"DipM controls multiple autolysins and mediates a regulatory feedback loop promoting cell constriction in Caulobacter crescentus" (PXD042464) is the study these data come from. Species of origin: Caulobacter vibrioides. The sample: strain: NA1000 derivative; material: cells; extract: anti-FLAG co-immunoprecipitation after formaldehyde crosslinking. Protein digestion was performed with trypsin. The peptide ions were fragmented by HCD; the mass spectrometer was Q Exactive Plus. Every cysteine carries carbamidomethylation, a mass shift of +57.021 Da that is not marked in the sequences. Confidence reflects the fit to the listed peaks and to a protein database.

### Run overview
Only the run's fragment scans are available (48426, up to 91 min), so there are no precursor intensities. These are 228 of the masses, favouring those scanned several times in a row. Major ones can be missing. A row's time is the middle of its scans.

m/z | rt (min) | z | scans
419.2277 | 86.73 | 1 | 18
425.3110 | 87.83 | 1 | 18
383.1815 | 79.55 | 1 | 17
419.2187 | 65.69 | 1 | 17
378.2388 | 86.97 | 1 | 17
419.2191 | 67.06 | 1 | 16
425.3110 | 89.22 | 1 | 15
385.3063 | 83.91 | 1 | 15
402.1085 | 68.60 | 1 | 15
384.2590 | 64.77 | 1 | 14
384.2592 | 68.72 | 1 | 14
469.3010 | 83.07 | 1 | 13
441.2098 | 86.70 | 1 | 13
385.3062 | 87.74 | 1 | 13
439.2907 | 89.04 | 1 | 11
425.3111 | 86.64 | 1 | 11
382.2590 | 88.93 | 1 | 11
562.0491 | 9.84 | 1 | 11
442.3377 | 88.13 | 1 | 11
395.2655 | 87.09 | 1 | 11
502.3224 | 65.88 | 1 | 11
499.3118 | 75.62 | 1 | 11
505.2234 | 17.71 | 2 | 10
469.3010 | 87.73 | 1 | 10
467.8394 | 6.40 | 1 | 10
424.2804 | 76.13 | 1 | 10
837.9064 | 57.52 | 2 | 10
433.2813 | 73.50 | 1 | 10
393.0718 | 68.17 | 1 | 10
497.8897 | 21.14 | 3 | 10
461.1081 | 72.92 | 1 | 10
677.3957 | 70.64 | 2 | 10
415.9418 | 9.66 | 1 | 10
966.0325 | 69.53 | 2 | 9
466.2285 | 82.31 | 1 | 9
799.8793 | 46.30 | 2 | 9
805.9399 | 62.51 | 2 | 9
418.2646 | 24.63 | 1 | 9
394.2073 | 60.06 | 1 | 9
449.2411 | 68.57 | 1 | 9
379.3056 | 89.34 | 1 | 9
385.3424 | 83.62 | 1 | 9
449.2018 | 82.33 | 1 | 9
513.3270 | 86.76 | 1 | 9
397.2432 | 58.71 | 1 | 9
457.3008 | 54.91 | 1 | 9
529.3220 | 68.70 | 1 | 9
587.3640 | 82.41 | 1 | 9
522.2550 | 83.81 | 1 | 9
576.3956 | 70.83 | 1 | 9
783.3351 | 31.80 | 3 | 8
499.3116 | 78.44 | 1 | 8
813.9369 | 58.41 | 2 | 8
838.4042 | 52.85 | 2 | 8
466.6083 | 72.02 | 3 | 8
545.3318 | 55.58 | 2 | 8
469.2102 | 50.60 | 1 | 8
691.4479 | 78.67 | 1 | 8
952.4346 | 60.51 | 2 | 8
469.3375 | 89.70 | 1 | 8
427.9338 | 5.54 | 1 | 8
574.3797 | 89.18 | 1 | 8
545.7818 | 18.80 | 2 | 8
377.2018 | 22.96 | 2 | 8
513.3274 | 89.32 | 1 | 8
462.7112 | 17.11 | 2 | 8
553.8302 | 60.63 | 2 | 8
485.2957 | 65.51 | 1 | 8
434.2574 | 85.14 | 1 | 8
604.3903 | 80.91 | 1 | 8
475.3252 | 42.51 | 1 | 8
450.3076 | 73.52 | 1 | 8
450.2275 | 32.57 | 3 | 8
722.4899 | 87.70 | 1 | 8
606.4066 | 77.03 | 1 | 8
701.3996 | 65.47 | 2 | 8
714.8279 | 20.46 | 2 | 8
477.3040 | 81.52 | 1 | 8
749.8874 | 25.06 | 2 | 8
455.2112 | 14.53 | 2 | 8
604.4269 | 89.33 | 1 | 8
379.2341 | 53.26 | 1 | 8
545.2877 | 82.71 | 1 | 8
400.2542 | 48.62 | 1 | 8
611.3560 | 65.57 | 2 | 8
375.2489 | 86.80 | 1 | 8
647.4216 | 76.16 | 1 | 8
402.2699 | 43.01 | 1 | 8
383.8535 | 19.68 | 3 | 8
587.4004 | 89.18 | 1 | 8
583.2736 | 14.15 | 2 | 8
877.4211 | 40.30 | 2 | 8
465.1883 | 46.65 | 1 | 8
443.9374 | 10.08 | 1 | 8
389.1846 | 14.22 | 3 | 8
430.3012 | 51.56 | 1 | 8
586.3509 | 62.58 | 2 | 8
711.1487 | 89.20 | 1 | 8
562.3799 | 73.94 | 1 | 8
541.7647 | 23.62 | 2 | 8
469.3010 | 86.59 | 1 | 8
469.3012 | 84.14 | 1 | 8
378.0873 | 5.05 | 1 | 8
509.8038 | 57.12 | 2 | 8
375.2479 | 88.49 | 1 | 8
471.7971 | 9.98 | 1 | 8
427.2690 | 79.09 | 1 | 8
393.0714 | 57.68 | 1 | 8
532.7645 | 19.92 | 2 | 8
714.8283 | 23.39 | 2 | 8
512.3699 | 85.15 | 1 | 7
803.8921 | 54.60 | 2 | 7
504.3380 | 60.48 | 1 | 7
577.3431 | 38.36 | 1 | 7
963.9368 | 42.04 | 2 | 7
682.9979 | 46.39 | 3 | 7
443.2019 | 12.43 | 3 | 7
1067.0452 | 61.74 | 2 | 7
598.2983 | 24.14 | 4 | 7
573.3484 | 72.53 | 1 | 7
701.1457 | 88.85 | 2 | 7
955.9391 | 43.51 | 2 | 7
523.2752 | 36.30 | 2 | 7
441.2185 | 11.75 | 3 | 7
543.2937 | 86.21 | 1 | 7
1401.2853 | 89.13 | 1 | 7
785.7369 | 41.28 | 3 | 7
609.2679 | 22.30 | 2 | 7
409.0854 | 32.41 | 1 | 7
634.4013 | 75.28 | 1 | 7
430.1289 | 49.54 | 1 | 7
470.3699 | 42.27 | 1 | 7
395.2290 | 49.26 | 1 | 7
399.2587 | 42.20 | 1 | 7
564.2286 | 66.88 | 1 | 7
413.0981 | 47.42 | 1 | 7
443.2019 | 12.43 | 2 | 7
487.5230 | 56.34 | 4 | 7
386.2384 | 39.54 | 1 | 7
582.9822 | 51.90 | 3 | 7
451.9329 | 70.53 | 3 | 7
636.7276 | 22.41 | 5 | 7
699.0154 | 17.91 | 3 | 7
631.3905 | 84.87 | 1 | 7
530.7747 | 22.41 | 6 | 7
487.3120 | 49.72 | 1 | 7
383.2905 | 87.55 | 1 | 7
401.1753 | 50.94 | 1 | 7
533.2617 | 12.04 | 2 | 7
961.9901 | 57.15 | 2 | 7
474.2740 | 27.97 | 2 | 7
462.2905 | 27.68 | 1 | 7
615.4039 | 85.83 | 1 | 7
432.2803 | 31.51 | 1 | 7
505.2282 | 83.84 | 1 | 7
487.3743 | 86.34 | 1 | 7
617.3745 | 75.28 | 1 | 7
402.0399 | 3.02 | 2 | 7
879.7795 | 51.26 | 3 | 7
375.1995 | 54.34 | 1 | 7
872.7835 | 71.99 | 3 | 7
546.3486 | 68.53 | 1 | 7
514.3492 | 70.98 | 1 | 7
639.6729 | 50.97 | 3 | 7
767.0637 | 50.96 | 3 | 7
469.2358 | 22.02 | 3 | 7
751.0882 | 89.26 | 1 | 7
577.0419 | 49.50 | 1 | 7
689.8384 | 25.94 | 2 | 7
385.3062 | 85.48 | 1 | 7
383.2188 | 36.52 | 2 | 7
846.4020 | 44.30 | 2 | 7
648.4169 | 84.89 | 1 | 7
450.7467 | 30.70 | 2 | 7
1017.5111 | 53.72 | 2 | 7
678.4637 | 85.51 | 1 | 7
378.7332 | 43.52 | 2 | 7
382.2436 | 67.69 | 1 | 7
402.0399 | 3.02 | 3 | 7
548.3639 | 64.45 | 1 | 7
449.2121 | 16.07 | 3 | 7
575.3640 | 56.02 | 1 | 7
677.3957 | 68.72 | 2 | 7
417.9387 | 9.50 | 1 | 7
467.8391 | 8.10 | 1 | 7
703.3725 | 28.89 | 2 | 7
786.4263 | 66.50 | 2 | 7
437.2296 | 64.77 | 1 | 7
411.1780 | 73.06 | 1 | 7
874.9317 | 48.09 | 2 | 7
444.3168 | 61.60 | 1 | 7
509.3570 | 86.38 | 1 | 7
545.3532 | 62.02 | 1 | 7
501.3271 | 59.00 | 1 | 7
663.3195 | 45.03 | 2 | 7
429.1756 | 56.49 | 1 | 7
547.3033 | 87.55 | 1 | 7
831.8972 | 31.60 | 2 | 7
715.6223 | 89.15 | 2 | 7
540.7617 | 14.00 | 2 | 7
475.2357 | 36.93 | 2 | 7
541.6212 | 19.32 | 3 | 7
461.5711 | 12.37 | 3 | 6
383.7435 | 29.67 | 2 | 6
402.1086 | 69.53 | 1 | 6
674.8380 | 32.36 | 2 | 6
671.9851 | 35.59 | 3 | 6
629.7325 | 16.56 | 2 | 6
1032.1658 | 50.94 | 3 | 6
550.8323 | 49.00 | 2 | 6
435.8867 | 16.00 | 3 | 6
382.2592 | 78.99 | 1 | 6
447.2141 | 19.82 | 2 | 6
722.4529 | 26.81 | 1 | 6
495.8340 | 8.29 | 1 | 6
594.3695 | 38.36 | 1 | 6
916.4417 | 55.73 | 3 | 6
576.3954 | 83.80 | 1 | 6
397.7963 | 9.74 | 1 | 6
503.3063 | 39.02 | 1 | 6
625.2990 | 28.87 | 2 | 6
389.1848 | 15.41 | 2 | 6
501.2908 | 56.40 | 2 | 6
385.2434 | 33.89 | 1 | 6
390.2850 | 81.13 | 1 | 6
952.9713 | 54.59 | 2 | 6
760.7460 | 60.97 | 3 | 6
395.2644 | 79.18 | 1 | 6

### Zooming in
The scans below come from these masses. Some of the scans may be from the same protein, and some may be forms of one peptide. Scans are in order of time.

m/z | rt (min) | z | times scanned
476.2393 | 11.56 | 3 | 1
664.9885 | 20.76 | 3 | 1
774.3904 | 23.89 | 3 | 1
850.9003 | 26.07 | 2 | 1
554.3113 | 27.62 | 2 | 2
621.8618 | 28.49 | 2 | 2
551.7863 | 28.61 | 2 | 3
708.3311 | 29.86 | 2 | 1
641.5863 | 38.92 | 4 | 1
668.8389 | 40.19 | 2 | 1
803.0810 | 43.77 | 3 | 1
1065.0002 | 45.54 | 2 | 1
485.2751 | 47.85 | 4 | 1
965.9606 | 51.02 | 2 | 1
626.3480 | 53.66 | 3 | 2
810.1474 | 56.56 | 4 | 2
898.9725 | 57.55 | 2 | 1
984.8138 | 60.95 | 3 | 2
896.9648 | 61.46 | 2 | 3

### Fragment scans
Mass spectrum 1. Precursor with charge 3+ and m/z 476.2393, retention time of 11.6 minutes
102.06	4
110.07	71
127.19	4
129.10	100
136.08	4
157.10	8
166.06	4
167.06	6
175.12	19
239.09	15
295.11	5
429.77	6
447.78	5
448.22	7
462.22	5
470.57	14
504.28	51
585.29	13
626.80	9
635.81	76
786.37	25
Annotated peaks:
102.06: Imm-E
110.07: Imm-H
129.10: a2
157.10: b2
175.12: y1
462.22: b9^2
470.57: p-NH3^3
504.28: y4
585.29: y10^2
626.80: b12^2
635.81: y11^2
786.37: b8
Match: GVTGRDAEHSLER
P(correct): 0.90
Protein: Serine hydroxymethyltransferase (glyA, Q9A8J6)

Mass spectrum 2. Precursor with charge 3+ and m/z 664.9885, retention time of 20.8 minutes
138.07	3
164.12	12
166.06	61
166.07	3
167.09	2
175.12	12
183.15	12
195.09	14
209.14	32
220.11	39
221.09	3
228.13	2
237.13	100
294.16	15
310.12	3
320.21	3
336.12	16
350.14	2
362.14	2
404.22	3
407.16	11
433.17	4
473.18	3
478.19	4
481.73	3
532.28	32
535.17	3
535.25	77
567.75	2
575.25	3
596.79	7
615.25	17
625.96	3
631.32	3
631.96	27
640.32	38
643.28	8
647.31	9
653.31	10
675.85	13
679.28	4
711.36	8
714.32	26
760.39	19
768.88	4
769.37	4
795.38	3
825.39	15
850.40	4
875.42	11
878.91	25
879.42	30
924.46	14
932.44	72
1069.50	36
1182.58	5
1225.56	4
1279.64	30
Annotated peaks:
167.09: int. HG-CO
175.12: y1
195.09: int. HG
209.14: a2
220.11: b4-H2O^2
221.09: int. GY
237.13: b2
294.16: b3
310.12: int. HGD
336.12: int. GYD
350.14: int. YDA
404.22: y3
407.16: int. GYDA
473.18: int. HGYD
532.28: y4
535.25: y9^2
631.32: y11-H2O^2
631.96: y17^3
640.32: y11^2
643.28: b6
647.31: y5
675.85: y12^2
711.36: y13^2
714.32: b7
760.39: y6
768.88: y14^2
795.38: b15^2
850.40: y15^2
875.42: y7
878.91: y16^2
879.42: y16^2+i
924.46: b9
932.44: y8
1069.50: y9
1182.58: y10
1279.64: y11
Match: VHGYDAAPIHGDLDQTQR
P(correct): 0.99
Protein: DEAD-box ATP-dependent RNA helicase RhpA (rhlB, A0A0H3C8I9)

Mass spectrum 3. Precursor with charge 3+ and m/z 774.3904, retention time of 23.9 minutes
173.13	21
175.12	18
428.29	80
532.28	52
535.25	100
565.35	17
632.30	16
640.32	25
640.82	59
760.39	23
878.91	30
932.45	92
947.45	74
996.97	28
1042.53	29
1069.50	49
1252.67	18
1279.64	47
Relative to scan 2, this peptide measures about 328.21 Da heavier. Shared peaks include scan 2's y4, y6, y8, y9, y9^2, y11, y11^2 and y16^2. Moved by the same mass: that scan's b2 to 565.35 (b5 here), b7 to 1042.53 (b10 here), b9 to 1252.67 (b12 here).
Annotated peaks:
173.13: a2
175.12: y1
428.29: b4
532.28: y4
535.25: y9^2
565.35: b5
640.32: y11^2
760.39: y6
878.91: y16^2
932.45: y8
947.45: y17^2
996.97: y18^2
1042.53: b10
1069.50: y9
1252.67: b12
1279.64: y11
Match: SLKVHGYDAAPIHGDLDQTQR
P(correct): 0.90
Protein: DEAD-box ATP-dependent RNA helicase RhpA (rhlB, A0A0H3C8I9)

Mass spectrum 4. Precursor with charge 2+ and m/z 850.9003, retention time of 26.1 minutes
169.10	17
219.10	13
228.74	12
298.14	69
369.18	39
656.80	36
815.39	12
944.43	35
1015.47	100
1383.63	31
Annotated peaks:
169.10: int. AP
219.10: y2
298.14: int. EAP
369.18: int. EAPA
656.80: b12^2
815.39: b7
944.43: b8
1015.47: b9
1383.63: b13
Match: ERAEETVEAPAEAVAE
P(correct): 0.90
Protein: DEAD-box ATP-dependent RNA helicase RhpA (rhlB, A0A0H3C8I9)

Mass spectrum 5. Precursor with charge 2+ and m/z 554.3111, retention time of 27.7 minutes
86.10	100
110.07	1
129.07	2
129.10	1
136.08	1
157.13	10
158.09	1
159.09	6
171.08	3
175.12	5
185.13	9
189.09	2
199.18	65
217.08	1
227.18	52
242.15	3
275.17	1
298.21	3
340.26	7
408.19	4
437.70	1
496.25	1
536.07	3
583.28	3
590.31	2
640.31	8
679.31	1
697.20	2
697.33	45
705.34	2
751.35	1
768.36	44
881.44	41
Annotated peaks:
86.10: Imm-L/I
129.07: int. AG
136.08: Imm-Y
157.13: int. IA-CO
158.09: y1-NH3
175.12: y1
185.13: int. IA
199.18: a2
227.18: b2
242.15: int. IAG
298.21: int. IIA
340.26: b3
408.19: y3-NH3
496.25: y4
583.28: y5
640.31: y6
679.31: y7-H2O
697.33: y7
768.36: y8
881.44: y9
Match: LIIAGGSAYSR
P(correct): 0.99
Protein: Serine hydroxymethyltransferase (glyA, Q9A8J6)

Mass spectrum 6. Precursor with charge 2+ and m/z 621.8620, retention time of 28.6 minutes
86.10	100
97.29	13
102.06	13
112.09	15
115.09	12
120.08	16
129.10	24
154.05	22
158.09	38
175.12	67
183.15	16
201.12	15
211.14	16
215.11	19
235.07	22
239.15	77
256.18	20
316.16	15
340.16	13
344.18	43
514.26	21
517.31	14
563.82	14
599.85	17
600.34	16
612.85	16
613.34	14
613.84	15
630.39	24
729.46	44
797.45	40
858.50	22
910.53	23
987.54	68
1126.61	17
Annotated peaks:
86.10: Imm-L/I
102.06: Imm-E
112.09: Imm-R-NH3
158.09: y1-NH3
175.12: y1
215.11: y2-NH3
239.15: b2-NH3
256.18: b2
316.16: y3-NH3
514.26: b4
517.31: y5
563.82: y10-NH3^2
612.85: p-H2O^2
630.39: y6
729.46: y7
797.45: b7
858.50: y8
910.53: b8
987.54: y9
1126.61: y10-NH3
Match: VREEVLALTGR
P(correct): 0.99
Protein: Serine hydroxymethyltransferase (glyA, Q9A8J6)

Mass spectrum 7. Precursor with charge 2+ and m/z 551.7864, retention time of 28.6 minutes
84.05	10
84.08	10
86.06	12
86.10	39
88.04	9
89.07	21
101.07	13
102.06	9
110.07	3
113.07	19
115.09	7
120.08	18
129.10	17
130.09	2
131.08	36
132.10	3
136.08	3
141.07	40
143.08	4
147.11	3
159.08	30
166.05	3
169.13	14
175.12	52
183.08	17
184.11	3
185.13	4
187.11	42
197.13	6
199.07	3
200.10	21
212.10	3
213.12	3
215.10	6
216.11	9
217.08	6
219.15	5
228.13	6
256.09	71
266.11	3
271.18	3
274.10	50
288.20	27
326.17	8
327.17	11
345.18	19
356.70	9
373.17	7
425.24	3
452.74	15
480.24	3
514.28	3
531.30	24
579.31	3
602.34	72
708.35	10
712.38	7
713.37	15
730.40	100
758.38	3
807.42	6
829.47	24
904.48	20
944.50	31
Annotated peaks: none made
Match: unknown

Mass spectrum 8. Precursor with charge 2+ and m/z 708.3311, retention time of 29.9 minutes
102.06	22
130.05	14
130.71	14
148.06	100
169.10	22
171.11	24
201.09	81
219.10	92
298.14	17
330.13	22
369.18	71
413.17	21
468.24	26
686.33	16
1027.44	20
Annotated peaks:
102.06: Imm-E
130.05: y1-H2O
148.06: y1
169.10: int. AP
171.11: int. AV
201.09: b2
219.10: y2
298.14: int. EAP
330.13: b3
369.18: int. EAPA
413.17: b4-H2O
468.24: int. PAEAV
686.33: y7
1027.44: b10
Match: AEETVEAPAEAVAE
P(correct): 0.90
Protein: DEAD-box ATP-dependent RNA helicase RhpA (rhlB, A0A0H3C8I9)

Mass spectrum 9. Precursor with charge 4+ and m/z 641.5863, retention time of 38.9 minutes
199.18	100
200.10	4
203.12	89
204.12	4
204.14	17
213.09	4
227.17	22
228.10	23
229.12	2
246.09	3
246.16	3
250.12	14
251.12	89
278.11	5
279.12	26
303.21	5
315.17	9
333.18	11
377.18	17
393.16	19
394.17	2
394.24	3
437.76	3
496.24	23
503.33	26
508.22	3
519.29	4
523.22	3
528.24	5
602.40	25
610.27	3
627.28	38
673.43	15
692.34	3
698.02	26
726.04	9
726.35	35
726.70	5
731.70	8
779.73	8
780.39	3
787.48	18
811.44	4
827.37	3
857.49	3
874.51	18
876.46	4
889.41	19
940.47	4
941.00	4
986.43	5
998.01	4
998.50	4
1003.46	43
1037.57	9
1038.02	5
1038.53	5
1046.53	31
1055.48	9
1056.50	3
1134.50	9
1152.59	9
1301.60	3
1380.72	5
Annotated peaks:
199.18: a2
227.17: b2
303.21: y2
394.24: y7^2
437.76: y8^2
503.33: y4
519.29: y9^2
602.40: y5
673.43: y6
698.02: y18^3
731.70: y19^3
779.73: y21^3
787.48: y7
811.44: y14^2
857.49: y8-NH3
874.51: y8
998.01: y17^2
1037.57: y9
1038.02: y18-NH3^2
1046.53: y18^2
1152.59: y10
1380.72: y12
Match: LIGSTPDEEKLDLDYSNAVTVKR
P(correct): 0.99
Protein: DEAD-box ATP-dependent RNA helicase RhpA (rhlB, A0A0H3C8I9)

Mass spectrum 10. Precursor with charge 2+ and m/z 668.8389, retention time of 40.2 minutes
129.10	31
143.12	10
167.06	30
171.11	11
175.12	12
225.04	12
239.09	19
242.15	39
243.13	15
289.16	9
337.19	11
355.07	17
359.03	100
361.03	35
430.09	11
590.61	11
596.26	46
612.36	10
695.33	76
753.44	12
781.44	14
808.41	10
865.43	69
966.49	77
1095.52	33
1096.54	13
Annotated peaks:
143.12: int. GI-CO
171.11: int. GI
175.12: y1
242.15: b3
243.13: int. IE
289.16: y2
596.26: y4
695.33: y5
808.41: y6
865.43: y7
966.49: y8
1095.52: y9
Match: AGIETGIVFCNR
P(correct): 0.99
Protein: DEAD-box ATP-dependent RNA helicase RhpA (rhlB, A0A0H3C8I9)

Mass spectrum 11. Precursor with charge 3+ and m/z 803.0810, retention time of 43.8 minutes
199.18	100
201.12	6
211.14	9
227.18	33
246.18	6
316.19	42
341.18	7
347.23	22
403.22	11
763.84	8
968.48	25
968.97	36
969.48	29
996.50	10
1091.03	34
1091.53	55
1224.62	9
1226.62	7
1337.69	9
Against scan 9, the neutral mass is about 156.09 Da lighter. Shared peaks include that scan's b2. Moved by the same mass, divided by the ion's charge: that scan's y4 to 347.23 (y3 here), y10 to 996.50 (y9 here), y12 to 1224.62 (y11 here), y18^2 to 968.48 (y17^2 here).
Annotated peaks:
199.18: a2
201.12: int. VT
227.18: b2
246.18: y2
347.23: y3
968.48: y17^2
996.50: y9
1091.03: y20^2
1091.53: y20^2+i
1224.62: y11
1337.69: y12
Match: LIGSTPDEEKLDLDYSNAVTVK
P(correct): 0.90
Protein: DEAD-box ATP-dependent RNA helicase RhpA (rhlB, A0A0H3C8I9)

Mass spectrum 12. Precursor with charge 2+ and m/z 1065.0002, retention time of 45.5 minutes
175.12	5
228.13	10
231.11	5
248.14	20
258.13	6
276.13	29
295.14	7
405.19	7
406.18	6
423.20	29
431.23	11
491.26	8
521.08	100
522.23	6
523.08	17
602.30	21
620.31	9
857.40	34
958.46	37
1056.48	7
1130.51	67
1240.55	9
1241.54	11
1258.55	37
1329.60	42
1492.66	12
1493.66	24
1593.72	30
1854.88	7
Annotated peaks:
175.12: y1
248.14: a2
258.13: b2-H2O
276.13: b2
295.14: int. FF
405.19: b3-H2O
406.18: b3-NH3
423.20: b3
431.23: y3
620.31: b5-NH3
857.40: y7
958.46: y8
1056.48: p-NH3^2
1130.51: y10
1240.55: y11-H2O
1241.54: y11-NH3
1258.55: y11
1329.60: y12
1492.66: y13
1593.72: y14
Match: QFFLTYAQGDTPEAEQQR
P(correct): 0.99
Protein: Phosphonates-binding protein (CCNA_00367, A0A0H3C4D8)

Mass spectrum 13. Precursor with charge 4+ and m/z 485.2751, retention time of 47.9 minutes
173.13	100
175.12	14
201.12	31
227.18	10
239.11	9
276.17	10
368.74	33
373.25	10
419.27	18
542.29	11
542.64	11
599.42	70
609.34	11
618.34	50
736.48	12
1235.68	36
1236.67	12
Annotated peaks:
173.13: a2
175.12: y1
201.12: b2
227.18: int. LL
239.11: int. TH
276.17: int. FK
368.74: y6^2
373.25: y3
419.27: y7^2
542.29: y15^3
599.42: y5
609.34: y11-H2O^2
618.34: y11^2
736.48: y6
1235.68: y11
Match: LSIGGFKPADDTHLLVVR
P(correct): 0.90
Protein: Phosphonates-binding protein (CCNA_00367, A0A0H3C4D8)

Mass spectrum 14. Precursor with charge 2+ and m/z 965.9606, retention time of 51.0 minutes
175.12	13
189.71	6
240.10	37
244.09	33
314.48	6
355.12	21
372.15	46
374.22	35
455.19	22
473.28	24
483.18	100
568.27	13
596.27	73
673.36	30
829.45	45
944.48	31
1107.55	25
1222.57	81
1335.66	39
Annotated peaks:
175.12: y1
240.10: b2
244.09: int. QD
355.12: b3
372.15: int. QDQ
374.22: y3
455.19: a4
473.28: y4
483.18: b4
568.27: a5
596.27: b5
673.36: y6
829.45: y8
944.48: y9
1107.55: y10
1222.57: y11
1335.66: y12
Match: [-17.0265]-QQDQLIDYDGVAEVAQR
P(correct): 0.99
Protein: Serine hydroxymethyltransferase (glyA, Q9A8J6)

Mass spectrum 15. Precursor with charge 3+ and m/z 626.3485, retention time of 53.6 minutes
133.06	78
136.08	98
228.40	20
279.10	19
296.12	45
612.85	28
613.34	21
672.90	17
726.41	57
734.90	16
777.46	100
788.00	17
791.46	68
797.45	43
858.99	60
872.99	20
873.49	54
Annotated peaks:
133.06: y1
136.08: Imm-Y
279.10: y2-NH3
296.12: y2
612.85: b11^2
726.41: b6
734.90: b13^2
791.46: b14^2
797.45: b7
872.99: b15^2
Match: VREEVLALTGRFPIYN
P(correct): 0.90
Protein: Serine hydroxymethyltransferase (glyA, Q9A8J6)

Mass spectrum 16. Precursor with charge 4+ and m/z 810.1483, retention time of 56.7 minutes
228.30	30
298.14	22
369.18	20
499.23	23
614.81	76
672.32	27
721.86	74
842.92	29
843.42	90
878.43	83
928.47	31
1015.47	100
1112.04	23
Annotated peaks:
298.14: int. EAP
369.18: int. EAPA
499.23: b9-H2O^2
614.81: y11^2
672.32: y12^2
721.86: y13^2
842.92: y15^2
878.43: y16^2
1015.47: b9
1112.04: y21^2
Match: ERAEETVEAPAEAVAEIVDTPAMAEERPAR
P(correct): 0.60
Protein: DEAD-box ATP-dependent RNA helicase RhpA (rhlB, A0A0H3C8I9), if the peptide is right

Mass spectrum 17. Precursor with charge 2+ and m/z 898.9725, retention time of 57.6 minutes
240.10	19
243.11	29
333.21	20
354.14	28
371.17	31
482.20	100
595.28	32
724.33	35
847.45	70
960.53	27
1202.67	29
Annotated peaks:
240.10: b2
243.11: int. QN
333.21: y3
354.14: b3
371.17: int. QNQ
482.20: b4
595.28: b5
724.33: b6
847.45: y8
960.53: y9
1202.67: y11
Match: [-17.0265]-QQNQIELIASENIVSK
P(correct): 0.99
Protein: Serine hydroxymethyltransferase (glyA, Q9A8J6)

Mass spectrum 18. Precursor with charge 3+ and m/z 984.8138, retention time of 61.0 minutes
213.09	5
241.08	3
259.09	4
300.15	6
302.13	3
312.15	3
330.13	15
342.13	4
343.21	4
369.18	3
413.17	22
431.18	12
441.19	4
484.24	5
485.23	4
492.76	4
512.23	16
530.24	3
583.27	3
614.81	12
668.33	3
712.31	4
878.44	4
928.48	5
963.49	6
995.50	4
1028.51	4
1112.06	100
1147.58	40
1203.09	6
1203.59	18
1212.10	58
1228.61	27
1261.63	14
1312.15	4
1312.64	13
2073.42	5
Annotated peaks:
241.08: int. EE-H2O
259.09: int. EE
300.15: int. VEA
302.13: a3
330.13: b3
343.21: y3
369.18: int. EAPA
413.17: b4-H2O
431.18: b4
512.23: b5-H2O
530.24: b5
614.81: y11^2
712.31: b7-H2O
878.44: y16^2
963.49: y18^2
1112.06: y21^2
1147.58: y22^2
1203.09: y23-H2O^2
1203.59: y23-NH3^2
1212.10: y23^2
1228.61: y11
1261.63: y24^2
1312.15: y25^2
Match: AEETVEAPAEAVAEIVDTPAMAEERPAR
P(correct): 0.90
Protein: DEAD-box ATP-dependent RNA helicase RhpA (rhlB, A0A0H3C8I9)

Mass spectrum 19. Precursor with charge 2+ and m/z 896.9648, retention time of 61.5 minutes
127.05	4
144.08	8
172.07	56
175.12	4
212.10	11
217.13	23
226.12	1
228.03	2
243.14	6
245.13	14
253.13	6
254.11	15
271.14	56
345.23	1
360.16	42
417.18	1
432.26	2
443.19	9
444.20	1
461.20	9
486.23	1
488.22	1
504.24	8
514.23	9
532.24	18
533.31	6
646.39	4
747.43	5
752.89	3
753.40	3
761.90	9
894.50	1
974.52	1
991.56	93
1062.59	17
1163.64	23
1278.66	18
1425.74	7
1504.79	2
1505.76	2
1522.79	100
Annotated peaks:
144.08: a2
172.07: b2
175.12: y1
217.13: int. PF-CO
243.14: a3
245.13: int. PF
253.13: b3-H2O
254.11: b3-NH3
271.14: b3
345.23: y3
360.16: int. PFD
432.26: y4
461.20: int. PFDT
532.24: int. PFDTA
533.31: y5
646.39: y6
747.43: y7
752.89: y14-H2O^2
761.90: y14^2
894.50: y8
974.52: y9-NH3
991.56: y9
1062.59: y10
1163.64: y11
1278.66: y12
1425.74: y13
1504.79: y14-H2O
1505.76: y14-NH3
1522.79: y14
Match: NGVPFDTAPFTITSGIR
P(correct): 0.99
Protein: Serine hydroxymethyltransferase (glyA, Q9A8J6)

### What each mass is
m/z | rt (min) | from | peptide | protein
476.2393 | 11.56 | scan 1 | GVTGRDAEHSLER | glyA
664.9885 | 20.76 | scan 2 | VHGYDAAPIHGDLDQTQR | rhlB
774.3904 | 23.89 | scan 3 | SLKVHGYDAAPIHGDLDQTQR | rhlB
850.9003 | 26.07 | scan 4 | ERAEETVEAPAEAVAE | rhlB
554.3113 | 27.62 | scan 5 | LIIAGGSAYSR | glyA
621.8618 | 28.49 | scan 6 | VREEVLALTGR | glyA
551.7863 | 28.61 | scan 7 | unknown | -
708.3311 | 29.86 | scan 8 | AEETVEAPAEAVAE | rhlB
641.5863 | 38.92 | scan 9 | LIGSTPDEEKLDLDYSNAVTVKR | rhlB
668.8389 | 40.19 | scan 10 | AGIETGIVFCNR | rhlB
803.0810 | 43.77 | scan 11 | LIGSTPDEEKLDLDYSNAVTVK | rhlB
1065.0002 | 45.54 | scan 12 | QFFLTYAQGDTPEAEQQR | Phosphonates-binding protein (A0A0H3C4D8)
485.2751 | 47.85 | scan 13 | LSIGGFKPADDTHLLVVR | Phosphonates-binding protein (A0A0H3C4D8)
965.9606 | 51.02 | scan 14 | [-17.0265]-QQDQLIDYDGVAEVAQR | glyA
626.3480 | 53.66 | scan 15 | VREEVLALTGRFPIYN | glyA
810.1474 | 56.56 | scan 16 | ERAEETVEAPAEAVAEIVDTPAMAEERPAR (uncertain) | rhlB, if the peptide is right
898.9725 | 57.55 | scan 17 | [-17.0265]-QQNQIELIASENIVSK | glyA
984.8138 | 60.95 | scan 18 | AEETVEAPAEAVAEIVDTPAMAEERPAR | rhlB
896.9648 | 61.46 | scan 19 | NGVPFDTAPFTITSGIR | glyA

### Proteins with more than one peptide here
- Scans 1, 5, 6, 14, 15, 17 and 19: 7 peptides of Serine hydroxymethyltransferase (glyA, Q9A8J6). These scans cover residues 33-48, 156-172, 177-187, 333-345, 353-369 and 414-429 of its 429 residues.
- Scans 2, 3, 4, 8, 9, 10, 11 and 18: 8 peptides of DEAD-box ATP-dependent RNA helicase RhpA (rhlB, A0A0H3C8I9). These scans cover residues 244-255, 265-285, 364-386 and 418-447 of its 517 residues. Scan 16 may belong here too.
- Scans 12 and 13: 2 peptides of Phosphonates-binding protein (CCNA_00367, A0A0H3C4D8). These scans cover residues 252-269 and 275-292 of its 341 residues.